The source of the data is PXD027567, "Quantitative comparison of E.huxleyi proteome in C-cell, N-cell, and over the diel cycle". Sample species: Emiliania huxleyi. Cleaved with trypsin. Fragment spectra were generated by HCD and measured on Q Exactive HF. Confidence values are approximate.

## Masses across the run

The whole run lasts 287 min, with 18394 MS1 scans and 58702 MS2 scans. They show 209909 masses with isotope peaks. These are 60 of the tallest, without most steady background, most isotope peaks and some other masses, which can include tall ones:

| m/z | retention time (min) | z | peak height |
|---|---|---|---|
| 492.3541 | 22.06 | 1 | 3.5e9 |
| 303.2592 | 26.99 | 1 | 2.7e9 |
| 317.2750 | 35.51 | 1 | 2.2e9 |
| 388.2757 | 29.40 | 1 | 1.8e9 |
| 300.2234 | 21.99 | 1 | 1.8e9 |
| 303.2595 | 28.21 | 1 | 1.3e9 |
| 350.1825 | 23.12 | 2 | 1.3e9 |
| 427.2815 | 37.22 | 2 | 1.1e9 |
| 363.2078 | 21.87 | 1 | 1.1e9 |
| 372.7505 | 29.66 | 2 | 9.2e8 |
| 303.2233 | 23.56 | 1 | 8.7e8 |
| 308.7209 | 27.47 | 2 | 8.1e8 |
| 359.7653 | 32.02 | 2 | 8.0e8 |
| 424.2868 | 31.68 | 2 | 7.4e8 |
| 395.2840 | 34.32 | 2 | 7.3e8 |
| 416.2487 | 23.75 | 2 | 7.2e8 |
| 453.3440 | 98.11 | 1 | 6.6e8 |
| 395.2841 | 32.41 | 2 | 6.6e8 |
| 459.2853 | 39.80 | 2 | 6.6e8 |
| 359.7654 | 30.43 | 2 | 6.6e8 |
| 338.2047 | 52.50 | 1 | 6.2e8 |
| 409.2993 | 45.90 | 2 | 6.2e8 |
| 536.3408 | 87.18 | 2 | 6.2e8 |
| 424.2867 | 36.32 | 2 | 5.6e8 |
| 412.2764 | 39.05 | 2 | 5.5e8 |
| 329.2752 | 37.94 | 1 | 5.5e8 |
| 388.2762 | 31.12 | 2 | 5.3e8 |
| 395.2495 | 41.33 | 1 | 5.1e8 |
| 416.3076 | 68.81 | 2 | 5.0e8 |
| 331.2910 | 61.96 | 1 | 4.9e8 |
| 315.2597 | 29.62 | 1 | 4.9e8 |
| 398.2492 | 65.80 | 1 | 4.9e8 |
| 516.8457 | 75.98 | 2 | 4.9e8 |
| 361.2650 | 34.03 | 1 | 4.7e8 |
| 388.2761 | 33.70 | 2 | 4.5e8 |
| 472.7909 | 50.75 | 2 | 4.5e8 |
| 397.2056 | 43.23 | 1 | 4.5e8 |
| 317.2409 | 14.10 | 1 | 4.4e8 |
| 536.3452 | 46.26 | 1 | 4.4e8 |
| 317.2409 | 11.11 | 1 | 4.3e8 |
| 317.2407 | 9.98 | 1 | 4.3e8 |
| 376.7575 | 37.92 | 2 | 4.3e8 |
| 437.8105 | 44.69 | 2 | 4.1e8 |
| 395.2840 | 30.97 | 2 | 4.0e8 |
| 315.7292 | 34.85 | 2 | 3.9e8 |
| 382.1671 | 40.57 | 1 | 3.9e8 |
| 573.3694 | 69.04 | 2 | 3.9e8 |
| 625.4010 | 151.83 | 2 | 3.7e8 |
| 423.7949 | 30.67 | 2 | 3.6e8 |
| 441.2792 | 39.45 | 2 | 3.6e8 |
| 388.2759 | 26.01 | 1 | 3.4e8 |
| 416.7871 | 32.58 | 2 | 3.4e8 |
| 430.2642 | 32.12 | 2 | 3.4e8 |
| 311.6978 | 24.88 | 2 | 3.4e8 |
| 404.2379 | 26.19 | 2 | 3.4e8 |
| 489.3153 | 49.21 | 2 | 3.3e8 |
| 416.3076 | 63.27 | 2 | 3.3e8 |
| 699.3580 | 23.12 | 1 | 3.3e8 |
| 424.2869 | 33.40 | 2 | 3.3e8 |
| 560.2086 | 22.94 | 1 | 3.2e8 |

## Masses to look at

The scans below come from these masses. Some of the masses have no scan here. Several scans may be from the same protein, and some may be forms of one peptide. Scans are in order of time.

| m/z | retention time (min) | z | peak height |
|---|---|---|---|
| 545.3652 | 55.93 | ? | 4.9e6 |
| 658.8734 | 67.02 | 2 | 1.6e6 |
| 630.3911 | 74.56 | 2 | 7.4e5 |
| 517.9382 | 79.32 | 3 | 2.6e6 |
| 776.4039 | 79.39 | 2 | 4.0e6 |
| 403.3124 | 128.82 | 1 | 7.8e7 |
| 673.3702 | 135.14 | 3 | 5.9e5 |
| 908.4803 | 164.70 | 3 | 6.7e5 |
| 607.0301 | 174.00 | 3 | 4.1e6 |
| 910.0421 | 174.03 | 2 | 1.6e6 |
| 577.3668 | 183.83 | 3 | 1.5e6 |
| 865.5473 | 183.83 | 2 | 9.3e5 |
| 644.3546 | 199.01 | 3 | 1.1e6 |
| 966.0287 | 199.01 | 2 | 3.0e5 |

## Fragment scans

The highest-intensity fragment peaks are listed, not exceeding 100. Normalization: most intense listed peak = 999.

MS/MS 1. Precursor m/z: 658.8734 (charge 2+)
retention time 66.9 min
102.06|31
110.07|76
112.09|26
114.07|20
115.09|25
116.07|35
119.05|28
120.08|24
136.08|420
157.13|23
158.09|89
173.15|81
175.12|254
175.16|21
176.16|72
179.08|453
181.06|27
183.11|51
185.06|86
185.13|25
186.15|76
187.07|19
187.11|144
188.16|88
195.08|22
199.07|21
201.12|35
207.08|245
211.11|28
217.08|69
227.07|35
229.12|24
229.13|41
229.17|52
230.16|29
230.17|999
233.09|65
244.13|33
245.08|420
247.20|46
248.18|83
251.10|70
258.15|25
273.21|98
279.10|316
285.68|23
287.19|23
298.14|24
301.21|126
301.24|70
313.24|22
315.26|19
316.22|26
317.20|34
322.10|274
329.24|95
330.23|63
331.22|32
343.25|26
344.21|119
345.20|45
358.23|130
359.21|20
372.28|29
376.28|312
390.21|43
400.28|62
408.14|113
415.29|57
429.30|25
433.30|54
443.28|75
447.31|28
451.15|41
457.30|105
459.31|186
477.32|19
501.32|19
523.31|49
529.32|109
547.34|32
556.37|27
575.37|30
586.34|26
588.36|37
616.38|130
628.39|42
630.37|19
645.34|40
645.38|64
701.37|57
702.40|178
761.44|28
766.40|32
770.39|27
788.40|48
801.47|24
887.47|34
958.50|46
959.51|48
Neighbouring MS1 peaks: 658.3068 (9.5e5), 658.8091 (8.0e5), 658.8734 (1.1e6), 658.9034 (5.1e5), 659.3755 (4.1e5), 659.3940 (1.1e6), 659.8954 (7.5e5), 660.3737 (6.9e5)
Suggested sequence: [TMT6plex]-QVEDSVALAR - fairly high, 90%
Matched peaks:
| m/z | ion |
|---|---|
| 102.06 | immonium E |
| 112.09 | immonium R-NH3 |
| 158.09 | y1-NH3+ |
| 175.12 | y1+ |
| 229.13 | y2-NH3+ |
| 230.17 | whole tag |
| 330.23 | a1+ |
| 358.23 | b1+ |
| 429.30 | a2+ |
| 457.30 | b2+ |
| 586.34 | b3+ |
| 616.38 | y6+ |
| 701.37 | b4+ |
| 770.39 | b5-H2O+ |
| 788.40 | b5+ |
| 887.47 | b6+ |
| 958.50 | b7+ |
| 959.51 | y9+ |

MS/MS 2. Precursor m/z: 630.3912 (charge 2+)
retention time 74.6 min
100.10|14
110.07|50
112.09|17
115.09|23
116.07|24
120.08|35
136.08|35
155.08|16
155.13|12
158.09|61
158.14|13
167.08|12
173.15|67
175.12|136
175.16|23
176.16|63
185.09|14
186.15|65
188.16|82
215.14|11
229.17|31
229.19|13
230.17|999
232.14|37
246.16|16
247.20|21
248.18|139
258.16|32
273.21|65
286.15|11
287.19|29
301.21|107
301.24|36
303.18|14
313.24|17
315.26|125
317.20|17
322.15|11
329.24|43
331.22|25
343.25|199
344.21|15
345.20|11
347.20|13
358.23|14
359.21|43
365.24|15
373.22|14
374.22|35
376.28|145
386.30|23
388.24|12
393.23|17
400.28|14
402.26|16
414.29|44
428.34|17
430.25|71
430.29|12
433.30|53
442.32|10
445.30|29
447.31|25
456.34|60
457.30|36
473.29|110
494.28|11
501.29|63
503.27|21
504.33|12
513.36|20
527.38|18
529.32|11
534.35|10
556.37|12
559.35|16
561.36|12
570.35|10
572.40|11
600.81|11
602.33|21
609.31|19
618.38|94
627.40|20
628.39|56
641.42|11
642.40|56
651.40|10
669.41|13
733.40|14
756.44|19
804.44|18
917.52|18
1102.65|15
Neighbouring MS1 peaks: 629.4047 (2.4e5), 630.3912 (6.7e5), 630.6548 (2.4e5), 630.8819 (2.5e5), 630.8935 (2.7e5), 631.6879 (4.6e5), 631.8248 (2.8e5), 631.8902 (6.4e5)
Suggested sequence: [TMT6plex]-LIADGGAGK[TMT6plex] - high, 99%
Matched peaks:
| m/z | ion |
|---|---|
| 230.17 | whole tag |
| 315.26 | a1+ |
| 343.25 | b1+ |
| 376.28 | y1+ |
| 428.34 | a2+ |
| 433.30 | y2+ |
| 456.34 | b2+ |
| 504.33 | y3+ |
| 527.38 | b3+ |
| 561.36 | y4+ |
| 618.38 | y5+ |
| 642.40 | b4+ |
| 733.40 | y6+ |
| 756.44 | b6+ |
| 804.44 | y7+ |
| 917.52 | y8+ |

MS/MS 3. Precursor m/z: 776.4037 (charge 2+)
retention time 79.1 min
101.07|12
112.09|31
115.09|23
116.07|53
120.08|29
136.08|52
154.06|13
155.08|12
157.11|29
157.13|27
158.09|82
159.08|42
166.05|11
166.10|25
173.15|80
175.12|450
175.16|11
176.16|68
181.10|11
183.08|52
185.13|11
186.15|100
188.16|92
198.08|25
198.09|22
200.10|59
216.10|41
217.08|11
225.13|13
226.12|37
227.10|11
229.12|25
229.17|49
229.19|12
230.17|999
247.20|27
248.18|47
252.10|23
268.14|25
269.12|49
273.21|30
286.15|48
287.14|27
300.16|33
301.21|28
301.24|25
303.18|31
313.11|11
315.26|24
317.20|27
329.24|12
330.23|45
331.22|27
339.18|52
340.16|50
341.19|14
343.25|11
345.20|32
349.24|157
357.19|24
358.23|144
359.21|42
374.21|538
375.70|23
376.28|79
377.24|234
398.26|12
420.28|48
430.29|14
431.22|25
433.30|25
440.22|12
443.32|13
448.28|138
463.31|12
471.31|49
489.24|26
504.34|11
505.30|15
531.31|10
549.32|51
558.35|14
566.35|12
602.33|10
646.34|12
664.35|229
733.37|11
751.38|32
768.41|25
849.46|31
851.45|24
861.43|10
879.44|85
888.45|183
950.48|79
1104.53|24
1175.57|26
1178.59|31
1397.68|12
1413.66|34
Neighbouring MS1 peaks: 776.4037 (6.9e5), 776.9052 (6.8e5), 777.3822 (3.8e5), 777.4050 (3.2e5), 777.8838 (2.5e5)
Suggested sequence: [TMT6plex]-FATDSQALDAQR - high, 99%
Matched peaks:
| m/z | ion |
|---|---|
| 101.07 | immonium Q |
| 112.09 | immonium R-NH3 |
| 120.08 | immonium F |
| 157.11 | y1-H2O+ |
| 157.13 | internal AL-CO |
| 158.09 | y1-NH3+ |
| 175.12 | y1+ |
| 185.13 | internal AL |
| 198.09 | internal SQ-H2O |
| 200.10 | internal QA |
| 216.10 | internal SQ |
| 217.08 | internal TD |
| 229.12 | internal LD |
| 230.17 | whole tag |
| 269.12 | internal SQA-H2O |
| 286.15 | y2-NH3+ |
| 287.14 | internal SQA |
| 300.16 | internal ALD |
| 303.18 | y2+ |
| 349.24 | a1+ |
| 357.19 | y3-NH3+ |
| 374.21 | y3+ |
| 377.24 | b1+ |
| 420.28 | a2+ |
| 448.28 | b2+ |
| 489.24 | y4+ |
| 531.31 | b3-H2O+ |
| 549.32 | b3+ |
| 602.33 | y5+ |
| 646.34 | b4-H2O+ |
| 664.35 | b4+ |
| 733.37 | b5-H2O+ |
| 751.38 | b5+ |
| 851.45 | a6+ |
| 861.43 | b6-H2O+ |
| 879.44 | b6+ |
| 888.45 | y8+ |
| 950.48 | b7+ |
| 1104.53 | y10+ |
| 1175.57 | y11+ |
| 1178.59 | b9+ |

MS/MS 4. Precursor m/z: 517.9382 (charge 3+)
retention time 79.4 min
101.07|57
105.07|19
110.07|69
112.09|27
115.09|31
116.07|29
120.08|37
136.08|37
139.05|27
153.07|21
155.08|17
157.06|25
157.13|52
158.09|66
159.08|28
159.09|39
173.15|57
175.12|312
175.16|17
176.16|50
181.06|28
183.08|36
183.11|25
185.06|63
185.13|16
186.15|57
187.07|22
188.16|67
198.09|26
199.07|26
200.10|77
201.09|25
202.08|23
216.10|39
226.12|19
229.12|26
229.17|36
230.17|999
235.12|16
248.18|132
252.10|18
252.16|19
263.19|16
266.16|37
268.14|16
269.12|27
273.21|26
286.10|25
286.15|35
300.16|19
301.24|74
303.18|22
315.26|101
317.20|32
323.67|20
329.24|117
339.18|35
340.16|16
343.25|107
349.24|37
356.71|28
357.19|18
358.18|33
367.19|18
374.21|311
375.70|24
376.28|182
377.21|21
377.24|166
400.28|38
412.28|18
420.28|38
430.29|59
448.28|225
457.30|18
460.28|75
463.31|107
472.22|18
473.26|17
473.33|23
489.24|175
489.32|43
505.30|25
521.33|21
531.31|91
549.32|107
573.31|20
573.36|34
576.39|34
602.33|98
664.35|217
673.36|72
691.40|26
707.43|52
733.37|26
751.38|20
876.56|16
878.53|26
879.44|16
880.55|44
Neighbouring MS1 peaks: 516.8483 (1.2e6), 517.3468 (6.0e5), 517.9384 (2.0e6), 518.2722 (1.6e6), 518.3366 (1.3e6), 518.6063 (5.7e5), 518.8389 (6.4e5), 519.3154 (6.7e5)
Same neutral mass as scan 3, at another charge and at about the same time. Recurring here: scan 3's b4+, b5+, b6+, y1+, y2+, y3+, y4+ and y5+.
Suggested sequence: [TMT6plex]-FATDSQALDAQR - high, 99%
Matched peaks:
| m/z | ion |
|---|---|
| 101.07 | immonium Q |
| 112.09 | immonium R-NH3 |
| 120.08 | immonium F |
| 158.09 | y1-NH3+ |
| 175.12 | y1+ |
| 230.17 | whole tag |
| 286.15 | y2-NH3+ |
| 300.16 | internal ALD |
| 303.18 | y2+ |
| 349.24 | a1+ |
| 357.19 | y3-NH3+ |
| 374.21 | y3+ |
| 377.24 | b1+ |
| 420.28 | a2+ |
| 448.28 | b2+ |
| 472.22 | y4-NH3+ |
| 489.24 | y4+ |
| 521.33 | a3+ |
| 531.31 | b3-H2O+ |
| 549.32 | b3+ |
| 602.33 | y5+ |
| 664.35 | b4+ |
| 673.36 | y6+ |
| 733.37 | b5-H2O+ |
| 751.38 | b5+ |
| 879.44 | b6+ |

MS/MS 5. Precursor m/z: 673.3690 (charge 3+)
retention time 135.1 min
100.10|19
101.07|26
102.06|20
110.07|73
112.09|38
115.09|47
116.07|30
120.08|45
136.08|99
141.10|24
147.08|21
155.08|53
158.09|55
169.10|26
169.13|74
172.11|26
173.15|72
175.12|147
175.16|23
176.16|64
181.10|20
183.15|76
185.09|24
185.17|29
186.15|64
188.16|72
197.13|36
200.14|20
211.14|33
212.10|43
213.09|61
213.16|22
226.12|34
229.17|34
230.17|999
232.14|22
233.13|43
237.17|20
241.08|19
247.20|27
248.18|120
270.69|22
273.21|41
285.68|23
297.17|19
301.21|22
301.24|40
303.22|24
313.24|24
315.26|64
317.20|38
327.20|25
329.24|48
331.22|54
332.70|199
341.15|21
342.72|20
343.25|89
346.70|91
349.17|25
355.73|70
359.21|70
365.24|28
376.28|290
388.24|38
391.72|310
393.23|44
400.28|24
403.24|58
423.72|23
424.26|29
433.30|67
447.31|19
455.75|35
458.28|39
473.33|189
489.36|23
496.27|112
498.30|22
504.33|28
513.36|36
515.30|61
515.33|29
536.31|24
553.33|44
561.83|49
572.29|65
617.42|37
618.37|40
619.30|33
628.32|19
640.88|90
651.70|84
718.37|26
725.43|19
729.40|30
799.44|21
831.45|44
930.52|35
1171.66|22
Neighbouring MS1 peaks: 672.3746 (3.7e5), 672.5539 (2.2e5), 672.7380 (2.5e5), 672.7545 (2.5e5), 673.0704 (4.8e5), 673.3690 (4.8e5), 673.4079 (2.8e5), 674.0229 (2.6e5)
Suggested sequence: [TMT6plex]-TM[Oxidation]RPDQIVLVNLC[Carbamidomethyl]GR with an M+1 precursor - medium, 70%
Matched peaks:
| m/z | ion |
|---|---|
| 101.07 | immonium Q |
| 112.09 | immonium R-NH3 |
| 158.09 | y1-NH3+ |
| 175.12 | y1+ |
| 230.17 | whole tag |
| 232.14 | y2+ |
| 303.22 | a1+ |
| 331.22 | b1+ |
| 423.72 | b5++ |
| 619.30 | y5+ |
| 651.70 | p-CH4SO+++ |
| 718.37 | y6+ |
| 831.45 | y7+ |
| 930.52 | y8+ |
| 1171.66 | y10+ |

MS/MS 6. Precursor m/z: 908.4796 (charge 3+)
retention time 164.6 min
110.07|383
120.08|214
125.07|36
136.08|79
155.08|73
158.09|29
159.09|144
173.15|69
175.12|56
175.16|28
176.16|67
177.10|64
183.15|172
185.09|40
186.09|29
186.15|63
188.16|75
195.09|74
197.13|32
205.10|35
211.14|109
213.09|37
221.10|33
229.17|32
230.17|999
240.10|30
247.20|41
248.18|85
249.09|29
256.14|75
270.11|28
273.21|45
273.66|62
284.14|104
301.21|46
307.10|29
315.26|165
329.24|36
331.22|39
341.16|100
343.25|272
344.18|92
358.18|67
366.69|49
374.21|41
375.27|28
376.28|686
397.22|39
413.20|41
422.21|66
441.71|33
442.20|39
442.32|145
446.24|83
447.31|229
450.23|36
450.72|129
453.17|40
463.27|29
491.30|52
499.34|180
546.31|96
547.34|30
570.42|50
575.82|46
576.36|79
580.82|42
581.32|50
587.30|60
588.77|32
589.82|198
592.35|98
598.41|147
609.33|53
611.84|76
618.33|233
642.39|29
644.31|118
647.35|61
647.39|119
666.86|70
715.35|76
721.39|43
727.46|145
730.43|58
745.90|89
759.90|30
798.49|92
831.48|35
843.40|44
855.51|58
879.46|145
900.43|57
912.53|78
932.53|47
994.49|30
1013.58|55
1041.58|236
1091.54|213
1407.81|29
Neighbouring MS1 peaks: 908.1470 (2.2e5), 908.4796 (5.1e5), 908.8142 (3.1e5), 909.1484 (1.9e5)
Suggested sequence: [TMT6plex]-IVGVEAGGEHGPWLPDGTETDK[TMT6plex] with an M+1 precursor - high, 99%
Matched peaks:
| m/z | ion |
|---|---|
| 110.07 | immonium H |
| 155.08 | internal GP |
| 159.09 | immonium W |
| 183.15 | internal LP-CO |
| 185.09 | internal PD-CO |
| 186.09 | internal AGG |
| 195.09 | internal HG |
| 211.14 | internal LP |
| 213.09 | internal PD |
| 230.17 | whole tag |
| 256.14 | internal PW-CO |
| 270.11 | internal PDG |
| 284.14 | internal PW |
| 315.26 | a1+ |
| 341.16 | internal GPW |
| 343.25 | b1+ |
| 376.28 | y1+ |
| 397.22 | internal PWL |
| 442.32 | b2+ |
| 491.30 | y2+ |
| 499.34 | b3+ |
| 570.42 | a4+ |
| 580.82 | b10-H2O++ |
| 581.32 | b10-H2O++ isotope |
| 589.82 | b10++ |
| 592.35 | y3+ |
| 598.41 | b4+ |
| 609.33 | b11-H2O++ |
| 618.33 | b11++ |
| 666.86 | b12++ |
| 721.39 | y4+ |
| 727.46 | b5+ |
| 759.90 | b13++ |
| 798.49 | b6+ |
| 855.51 | b7+ |
| 879.46 | y6+ |
| 912.53 | b8+ |
| 994.49 | y7+ |
| 1013.58 | a9+ |
| 1041.58 | b9+ |
| 1091.54 | y8+ |

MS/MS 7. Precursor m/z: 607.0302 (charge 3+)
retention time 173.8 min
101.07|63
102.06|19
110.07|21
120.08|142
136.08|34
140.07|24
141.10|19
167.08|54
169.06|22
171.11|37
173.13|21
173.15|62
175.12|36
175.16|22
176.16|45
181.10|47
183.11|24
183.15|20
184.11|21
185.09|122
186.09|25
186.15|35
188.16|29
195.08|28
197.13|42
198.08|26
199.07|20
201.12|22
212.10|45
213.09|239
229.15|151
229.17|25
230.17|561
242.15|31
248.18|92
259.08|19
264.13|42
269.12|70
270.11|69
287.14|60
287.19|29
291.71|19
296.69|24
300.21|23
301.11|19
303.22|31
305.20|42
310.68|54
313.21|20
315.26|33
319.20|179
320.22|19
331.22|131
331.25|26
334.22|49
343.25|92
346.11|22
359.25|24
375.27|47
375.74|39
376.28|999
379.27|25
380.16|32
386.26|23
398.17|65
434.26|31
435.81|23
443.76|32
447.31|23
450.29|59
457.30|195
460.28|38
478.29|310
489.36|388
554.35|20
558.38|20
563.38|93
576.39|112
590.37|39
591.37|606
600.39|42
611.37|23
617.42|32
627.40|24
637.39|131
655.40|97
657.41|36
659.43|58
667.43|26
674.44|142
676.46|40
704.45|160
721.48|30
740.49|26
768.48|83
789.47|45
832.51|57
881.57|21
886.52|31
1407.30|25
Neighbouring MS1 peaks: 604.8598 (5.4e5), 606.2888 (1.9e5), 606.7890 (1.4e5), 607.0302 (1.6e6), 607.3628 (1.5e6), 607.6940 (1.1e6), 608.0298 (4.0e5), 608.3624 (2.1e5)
Suggested sequence: [TMT6plex]-TFLLQTPDGQIK[TMT6plex] - high, 99%
Matched peaks:
| m/z | ion |
|---|---|
| 101.07 | immonium Q |
| 120.08 | immonium F |
| 185.09 | internal PD-CO |
| 186.09 | internal GQ |
| 213.09 | internal PD |
| 230.17 | whole tag |
| 242.15 | internal LQ |
| 270.11 | internal PDG |
| 301.11 | internal DGQ |
| 303.22 | a1+ |
| 331.22 | b1+ |
| 359.25 | y1-NH3+ |
| 376.28 | y1+ |
| 398.17 | internal PDGQ |
| 443.76 | y6++ |
| 450.29 | a2+ |
| 460.28 | b2-H2O+ |
| 478.29 | b2+ |
| 489.36 | y2+ |
| 563.38 | a3+ |
| 591.37 | b3+ |
| 600.39 | y3-NH3+ |
| 617.42 | y3+ |
| 657.41 | y4-NH3+ |
| 674.44 | y4+ |
| 676.46 | a4+ |
| 704.45 | b4+ |
| 789.47 | y5+ |
| 832.51 | b5+ |
| 886.52 | y6+ |

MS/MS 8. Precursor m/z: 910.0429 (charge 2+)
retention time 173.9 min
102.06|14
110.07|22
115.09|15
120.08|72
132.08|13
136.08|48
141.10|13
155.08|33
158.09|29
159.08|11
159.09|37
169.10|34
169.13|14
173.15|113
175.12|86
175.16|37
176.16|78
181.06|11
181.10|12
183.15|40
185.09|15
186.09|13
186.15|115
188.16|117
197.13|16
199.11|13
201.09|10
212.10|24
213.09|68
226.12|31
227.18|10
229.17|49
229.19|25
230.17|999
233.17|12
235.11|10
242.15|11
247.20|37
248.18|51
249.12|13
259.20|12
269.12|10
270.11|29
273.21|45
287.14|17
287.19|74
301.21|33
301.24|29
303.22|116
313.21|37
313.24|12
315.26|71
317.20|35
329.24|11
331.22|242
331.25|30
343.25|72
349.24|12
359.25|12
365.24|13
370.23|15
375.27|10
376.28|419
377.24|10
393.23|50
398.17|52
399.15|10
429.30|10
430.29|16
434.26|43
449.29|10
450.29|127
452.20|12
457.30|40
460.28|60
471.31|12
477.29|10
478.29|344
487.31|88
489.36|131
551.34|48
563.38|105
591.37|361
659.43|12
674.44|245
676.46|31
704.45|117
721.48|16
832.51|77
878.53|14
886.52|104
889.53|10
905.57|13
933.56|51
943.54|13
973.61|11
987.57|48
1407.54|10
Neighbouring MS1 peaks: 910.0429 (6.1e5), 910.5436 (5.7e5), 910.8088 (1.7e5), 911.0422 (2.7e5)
The same neutral mass as scan 7, in a different charge state and at about the same time. Shared peaks include that scan's b2+, b3+, b4+, b5+, y1+, y2+, y4+ and y6+.
Suggested sequence: [TMT6plex]-TFLLQTPDGQIK[TMT6plex] - high, 99%
Matched peaks:
| m/z | ion |
|---|---|
| 120.08 | immonium F |
| 158.09 | internal GQ-CO |
| 181.10 | internal TP-H2O |
| 185.09 | internal PD-CO |
| 186.09 | internal GQ |
| 199.11 | internal TP |
| 213.09 | internal PD |
| 227.18 | internal LL |
| 230.17 | whole tag |
| 242.15 | internal LQ |
| 270.11 | internal PDG |
| 303.22 | a1+ |
| 331.22 | b1+ |
| 359.25 | y1-NH3+ |
| 376.28 | y1+ |
| 398.17 | internal PDGQ |
| 450.29 | a2+ |
| 460.28 | b2-H2O+ |
| 478.29 | b2+ |
| 489.36 | y2+ |
| 563.38 | a3+ |
| 591.37 | b3+ |
| 674.44 | y4+ |
| 676.46 | a4+ |
| 704.45 | b4+ |
| 832.51 | b5+ |
| 886.52 | y6+ |
| 905.57 | a6+ |
| 933.56 | b6+ |
| 987.57 | y7+ |

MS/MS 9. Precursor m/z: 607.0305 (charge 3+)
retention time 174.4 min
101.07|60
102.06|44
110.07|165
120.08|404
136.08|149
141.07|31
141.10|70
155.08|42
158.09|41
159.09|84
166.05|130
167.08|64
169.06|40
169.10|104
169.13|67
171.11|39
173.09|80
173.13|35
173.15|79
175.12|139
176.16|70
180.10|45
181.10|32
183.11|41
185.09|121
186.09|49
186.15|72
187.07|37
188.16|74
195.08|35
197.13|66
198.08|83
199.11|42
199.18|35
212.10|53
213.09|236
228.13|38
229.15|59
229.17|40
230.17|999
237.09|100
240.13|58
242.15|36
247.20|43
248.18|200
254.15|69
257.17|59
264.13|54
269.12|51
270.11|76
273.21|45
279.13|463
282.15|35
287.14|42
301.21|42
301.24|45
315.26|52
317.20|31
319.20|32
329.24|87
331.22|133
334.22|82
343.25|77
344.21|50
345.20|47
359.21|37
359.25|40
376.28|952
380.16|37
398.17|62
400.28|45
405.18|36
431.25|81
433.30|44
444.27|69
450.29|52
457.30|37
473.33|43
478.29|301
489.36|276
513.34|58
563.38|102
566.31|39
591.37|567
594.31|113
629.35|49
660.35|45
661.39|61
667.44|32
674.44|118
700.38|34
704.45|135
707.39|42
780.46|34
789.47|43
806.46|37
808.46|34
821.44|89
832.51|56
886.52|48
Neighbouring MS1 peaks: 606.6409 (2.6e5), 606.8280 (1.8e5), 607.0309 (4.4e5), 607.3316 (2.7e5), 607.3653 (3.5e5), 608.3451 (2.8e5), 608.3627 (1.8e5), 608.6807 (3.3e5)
The same precursor as scan 7. The peaks in common include scan 7's b3+, b4+, b5+, y1+, y2+, y4+, y5+ and y6+.
Suggested sequence: [TMT6plex]-TFLLQTPDGQIK[TMT6plex] - high, 99%
Matched peaks:
| m/z | ion |
|---|---|
| 101.07 | immonium Q |
| 120.08 | immonium F |
| 230.17 | whole tag |
| 270.11 | internal PDG |
| 331.22 | b1+ |
| 359.25 | y1-NH3+ |
| 376.28 | y1+ |
| 398.17 | internal PDGQ |
| 450.29 | a2+ |
| 478.29 | b2+ |
| 489.36 | y2+ |
| 563.38 | a3+ |
| 591.37 | b3+ |
| 674.44 | y4+ |
| 704.45 | b4+ |
| 789.47 | y5+ |
| 832.51 | b5+ |
| 886.52 | y6+ |

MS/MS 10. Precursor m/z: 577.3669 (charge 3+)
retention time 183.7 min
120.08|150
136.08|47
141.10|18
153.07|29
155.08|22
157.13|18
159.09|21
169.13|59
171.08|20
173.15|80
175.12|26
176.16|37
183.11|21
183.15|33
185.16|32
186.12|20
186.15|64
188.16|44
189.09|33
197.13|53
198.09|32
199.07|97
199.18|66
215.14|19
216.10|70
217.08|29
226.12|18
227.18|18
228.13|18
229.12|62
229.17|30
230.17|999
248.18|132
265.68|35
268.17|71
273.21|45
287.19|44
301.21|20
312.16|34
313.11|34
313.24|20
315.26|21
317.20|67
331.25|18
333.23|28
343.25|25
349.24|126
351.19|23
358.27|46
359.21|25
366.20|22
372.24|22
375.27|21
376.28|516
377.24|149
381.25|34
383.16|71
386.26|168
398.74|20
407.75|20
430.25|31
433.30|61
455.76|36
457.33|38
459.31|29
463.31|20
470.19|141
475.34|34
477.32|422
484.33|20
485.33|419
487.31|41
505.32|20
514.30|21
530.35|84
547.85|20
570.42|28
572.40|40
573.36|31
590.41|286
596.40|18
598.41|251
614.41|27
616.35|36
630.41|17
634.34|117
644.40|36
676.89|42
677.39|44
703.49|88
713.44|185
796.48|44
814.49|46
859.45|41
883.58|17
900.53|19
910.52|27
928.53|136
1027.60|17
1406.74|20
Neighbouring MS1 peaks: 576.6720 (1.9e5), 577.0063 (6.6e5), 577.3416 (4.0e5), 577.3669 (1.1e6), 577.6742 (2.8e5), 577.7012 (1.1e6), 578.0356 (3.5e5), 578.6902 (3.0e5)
Suggested sequence: [TMT6plex]-GVVIDTNVILTK[TMT6plex] - high, 99%
Matched peaks:
| m/z | ion |
|---|---|
| 230.17 | whole tag |
| 287.19 | b1+ |
| 358.27 | a2+ |
| 376.28 | y1+ |
| 386.26 | b2+ |
| 457.33 | a3+ |
| 459.31 | y2-H2O+ |
| 477.32 | y2+ |
| 485.33 | b3+ |
| 570.42 | a4+ |
| 572.40 | y3-H2O+ |
| 590.41 | y3+ |
| 598.41 | b4+ |
| 703.49 | y4+ |
| 713.44 | b5+ |
| 796.48 | b6-H2O+ |
| 814.49 | b6+ |
| 900.53 | a7+ |
| 910.52 | b7-H2O+ |
| 928.53 | b7+ |
| 1027.60 | b8+ |

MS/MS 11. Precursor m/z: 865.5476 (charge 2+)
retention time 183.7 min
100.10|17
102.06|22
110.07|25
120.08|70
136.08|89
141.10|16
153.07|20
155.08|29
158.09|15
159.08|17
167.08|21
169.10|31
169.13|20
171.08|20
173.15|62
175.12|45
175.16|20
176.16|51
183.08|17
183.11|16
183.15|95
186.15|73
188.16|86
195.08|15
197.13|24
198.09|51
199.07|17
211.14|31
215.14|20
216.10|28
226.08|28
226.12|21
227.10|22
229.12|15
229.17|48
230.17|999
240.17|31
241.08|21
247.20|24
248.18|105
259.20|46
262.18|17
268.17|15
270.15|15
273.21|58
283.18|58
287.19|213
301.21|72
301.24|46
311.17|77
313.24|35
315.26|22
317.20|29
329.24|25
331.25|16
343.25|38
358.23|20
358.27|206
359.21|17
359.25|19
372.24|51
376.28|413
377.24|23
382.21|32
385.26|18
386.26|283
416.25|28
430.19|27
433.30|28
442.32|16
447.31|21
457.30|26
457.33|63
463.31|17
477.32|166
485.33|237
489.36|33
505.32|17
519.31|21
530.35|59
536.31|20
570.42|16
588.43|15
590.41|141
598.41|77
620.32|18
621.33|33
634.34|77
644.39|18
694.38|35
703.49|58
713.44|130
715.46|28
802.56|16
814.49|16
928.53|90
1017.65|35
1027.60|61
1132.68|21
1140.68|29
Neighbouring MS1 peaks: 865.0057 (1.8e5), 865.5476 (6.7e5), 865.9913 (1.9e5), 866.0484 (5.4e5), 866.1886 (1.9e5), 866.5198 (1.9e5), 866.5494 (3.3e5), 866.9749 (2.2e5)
Same neutral mass as scan 10, in a different charge state and at about the same time. Recurring here: scan 10's b5+, b6+, b7+, b8+, y1+, y2+, y3+ and y4+.
Suggested sequence: [TMT6plex]-GVVIDTNVILTK[TMT6plex] - high, 99%
Matched peaks:
| m/z | ion |
|---|---|
| 230.17 | whole tag |
| 259.20 | a1+ |
| 287.19 | b1+ |
| 358.27 | a2+ |
| 359.25 | y1-NH3+ |
| 376.28 | y1+ |
| 386.26 | b2+ |
| 430.19 | internal DTNV |
| 457.33 | a3+ |
| 477.32 | y2+ |
| 485.33 | b3+ |
| 570.42 | a4+ |
| 590.41 | y3+ |
| 598.41 | b4+ |
| 703.49 | y4+ |
| 713.44 | b5+ |
| 802.56 | y5+ |
| 814.49 | b6+ |
| 928.53 | b7+ |
| 1017.65 | y7+ |
| 1027.60 | b8+ |
| 1132.68 | y8+ |
| 1140.68 | b9+ |

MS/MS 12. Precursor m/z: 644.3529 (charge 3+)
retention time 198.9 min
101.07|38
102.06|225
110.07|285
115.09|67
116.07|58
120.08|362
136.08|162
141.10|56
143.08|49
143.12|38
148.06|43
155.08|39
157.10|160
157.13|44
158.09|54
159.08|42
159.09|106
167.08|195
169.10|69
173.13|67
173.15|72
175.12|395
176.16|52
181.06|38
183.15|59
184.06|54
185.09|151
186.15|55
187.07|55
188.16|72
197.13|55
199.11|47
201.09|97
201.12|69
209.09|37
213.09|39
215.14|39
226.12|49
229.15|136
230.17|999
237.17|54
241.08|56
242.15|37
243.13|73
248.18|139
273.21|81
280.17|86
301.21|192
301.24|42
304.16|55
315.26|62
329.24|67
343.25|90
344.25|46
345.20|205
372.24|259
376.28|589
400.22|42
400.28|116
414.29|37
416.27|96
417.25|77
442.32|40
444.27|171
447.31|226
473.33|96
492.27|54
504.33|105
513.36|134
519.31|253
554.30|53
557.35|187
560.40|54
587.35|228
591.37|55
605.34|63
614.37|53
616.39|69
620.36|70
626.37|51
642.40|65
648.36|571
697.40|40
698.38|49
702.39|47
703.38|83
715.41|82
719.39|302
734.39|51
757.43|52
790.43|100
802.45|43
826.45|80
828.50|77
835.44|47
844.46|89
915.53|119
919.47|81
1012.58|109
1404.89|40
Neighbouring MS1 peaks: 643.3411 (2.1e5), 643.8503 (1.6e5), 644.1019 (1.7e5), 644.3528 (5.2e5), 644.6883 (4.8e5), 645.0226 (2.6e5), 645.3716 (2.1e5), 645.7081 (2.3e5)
Suggested sequence: [TMT6plex]-AAFEAAEPSLQGLLER - high, 99%
Matched peaks:
| m/z | ion |
|---|---|
| 101.07 | immonium Q |
| 102.06 | immonium E |
| 120.08 | immonium F |
| 158.09 | y1-NH3+ |
| 175.12 | y1+ |
| 230.17 | whole tag |
| 273.21 | a1+ |
| 301.21 | b1+ |
| 304.16 | y2+ |
| 344.25 | a2+ |
| 372.24 | b2+ |
| 400.22 | y3-NH3+ |
| 417.25 | y3+ |
| 519.31 | b3+ |
| 587.35 | y5+ |
| 620.36 | a4+ |
| 648.36 | b4+ |
| 697.40 | y6-H2O+ |
| 698.38 | y6-NH3+ |
| 715.41 | y6+ |
| 719.39 | b5+ |
| 790.43 | b6+ |
| 828.50 | y7+ |
| 915.53 | y8+ |
| 919.47 | b7+ |
| 1012.58 | y9+ |

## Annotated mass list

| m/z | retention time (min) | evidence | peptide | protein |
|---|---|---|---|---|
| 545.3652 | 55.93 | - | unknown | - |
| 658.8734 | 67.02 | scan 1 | [TMT6plex]-QVEDSVALAR | Histidinol dehydrogenase (A0A7S3S541) |
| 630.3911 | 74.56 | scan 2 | [TMT6plex]-LIADGGAGK[TMT6plex] | Histidinol dehydrogenase (A0A7S3S541) |
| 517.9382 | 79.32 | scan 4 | [TMT6plex]-FATDSQALDAQR | Tryptophan synthase (R1C2B5) |
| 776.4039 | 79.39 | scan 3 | [TMT6plex]-FATDSQALDAQR | Tryptophan synthase (R1C2B5) |
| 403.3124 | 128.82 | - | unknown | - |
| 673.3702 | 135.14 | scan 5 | [TMT6plex]-TM[Oxidation]RPDQIVLVNLC[Carbamidomethyl]GR with an M+1 precursor (uncertain) | Tryptophan synthase (R1C2B5), if the peptide is right |
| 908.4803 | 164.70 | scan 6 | [TMT6plex]-IVGVEAGGEHGPWLPDGTETDK[TMT6plex] with an M+1 precursor | Tryptophan synthase (R1C2B5) |
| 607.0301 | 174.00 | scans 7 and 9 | [TMT6plex]-TFLLQTPDGQIK[TMT6plex] | Tryptophan synthase (R1C2B5) |
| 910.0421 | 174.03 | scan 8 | [TMT6plex]-TFLLQTPDGQIK[TMT6plex] | Tryptophan synthase (R1C2B5) |
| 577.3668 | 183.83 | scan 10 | [TMT6plex]-GVVIDTNVILTK[TMT6plex] | Tryptophan synthase (R1C2B5) |
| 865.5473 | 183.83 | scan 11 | [TMT6plex]-GVVIDTNVILTK[TMT6plex] | Tryptophan synthase (R1C2B5) |
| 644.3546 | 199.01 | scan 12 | [TMT6plex]-AAFEAAEPSLQGLLER | Histidinol dehydrogenase (A0A7S3S541) |
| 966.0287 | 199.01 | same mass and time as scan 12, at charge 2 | [TMT6plex]-AAFEAAEPSLQGLLER | Histidinol dehydrogenase (A0A7S3S541) |

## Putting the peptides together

- Scans 1, 2 and 12: 3 peptides of Histidinol dehydrogenase (EHUX00137_LOCUS14274, A0A7S3S541). These scans cover residues 74-89, 401-410 and 425-433 of its 438 residues.
- Scans 3, 4, 6, 7, 8, 9, 10 and 11: 4 peptides of Tryptophan synthase (EMIHUDRAFT_427526, R1C2B5). These scans cover residues 581-602, 620-631, 662-673 and 727-738 of its 753 residues. Scan 5 may belong here too.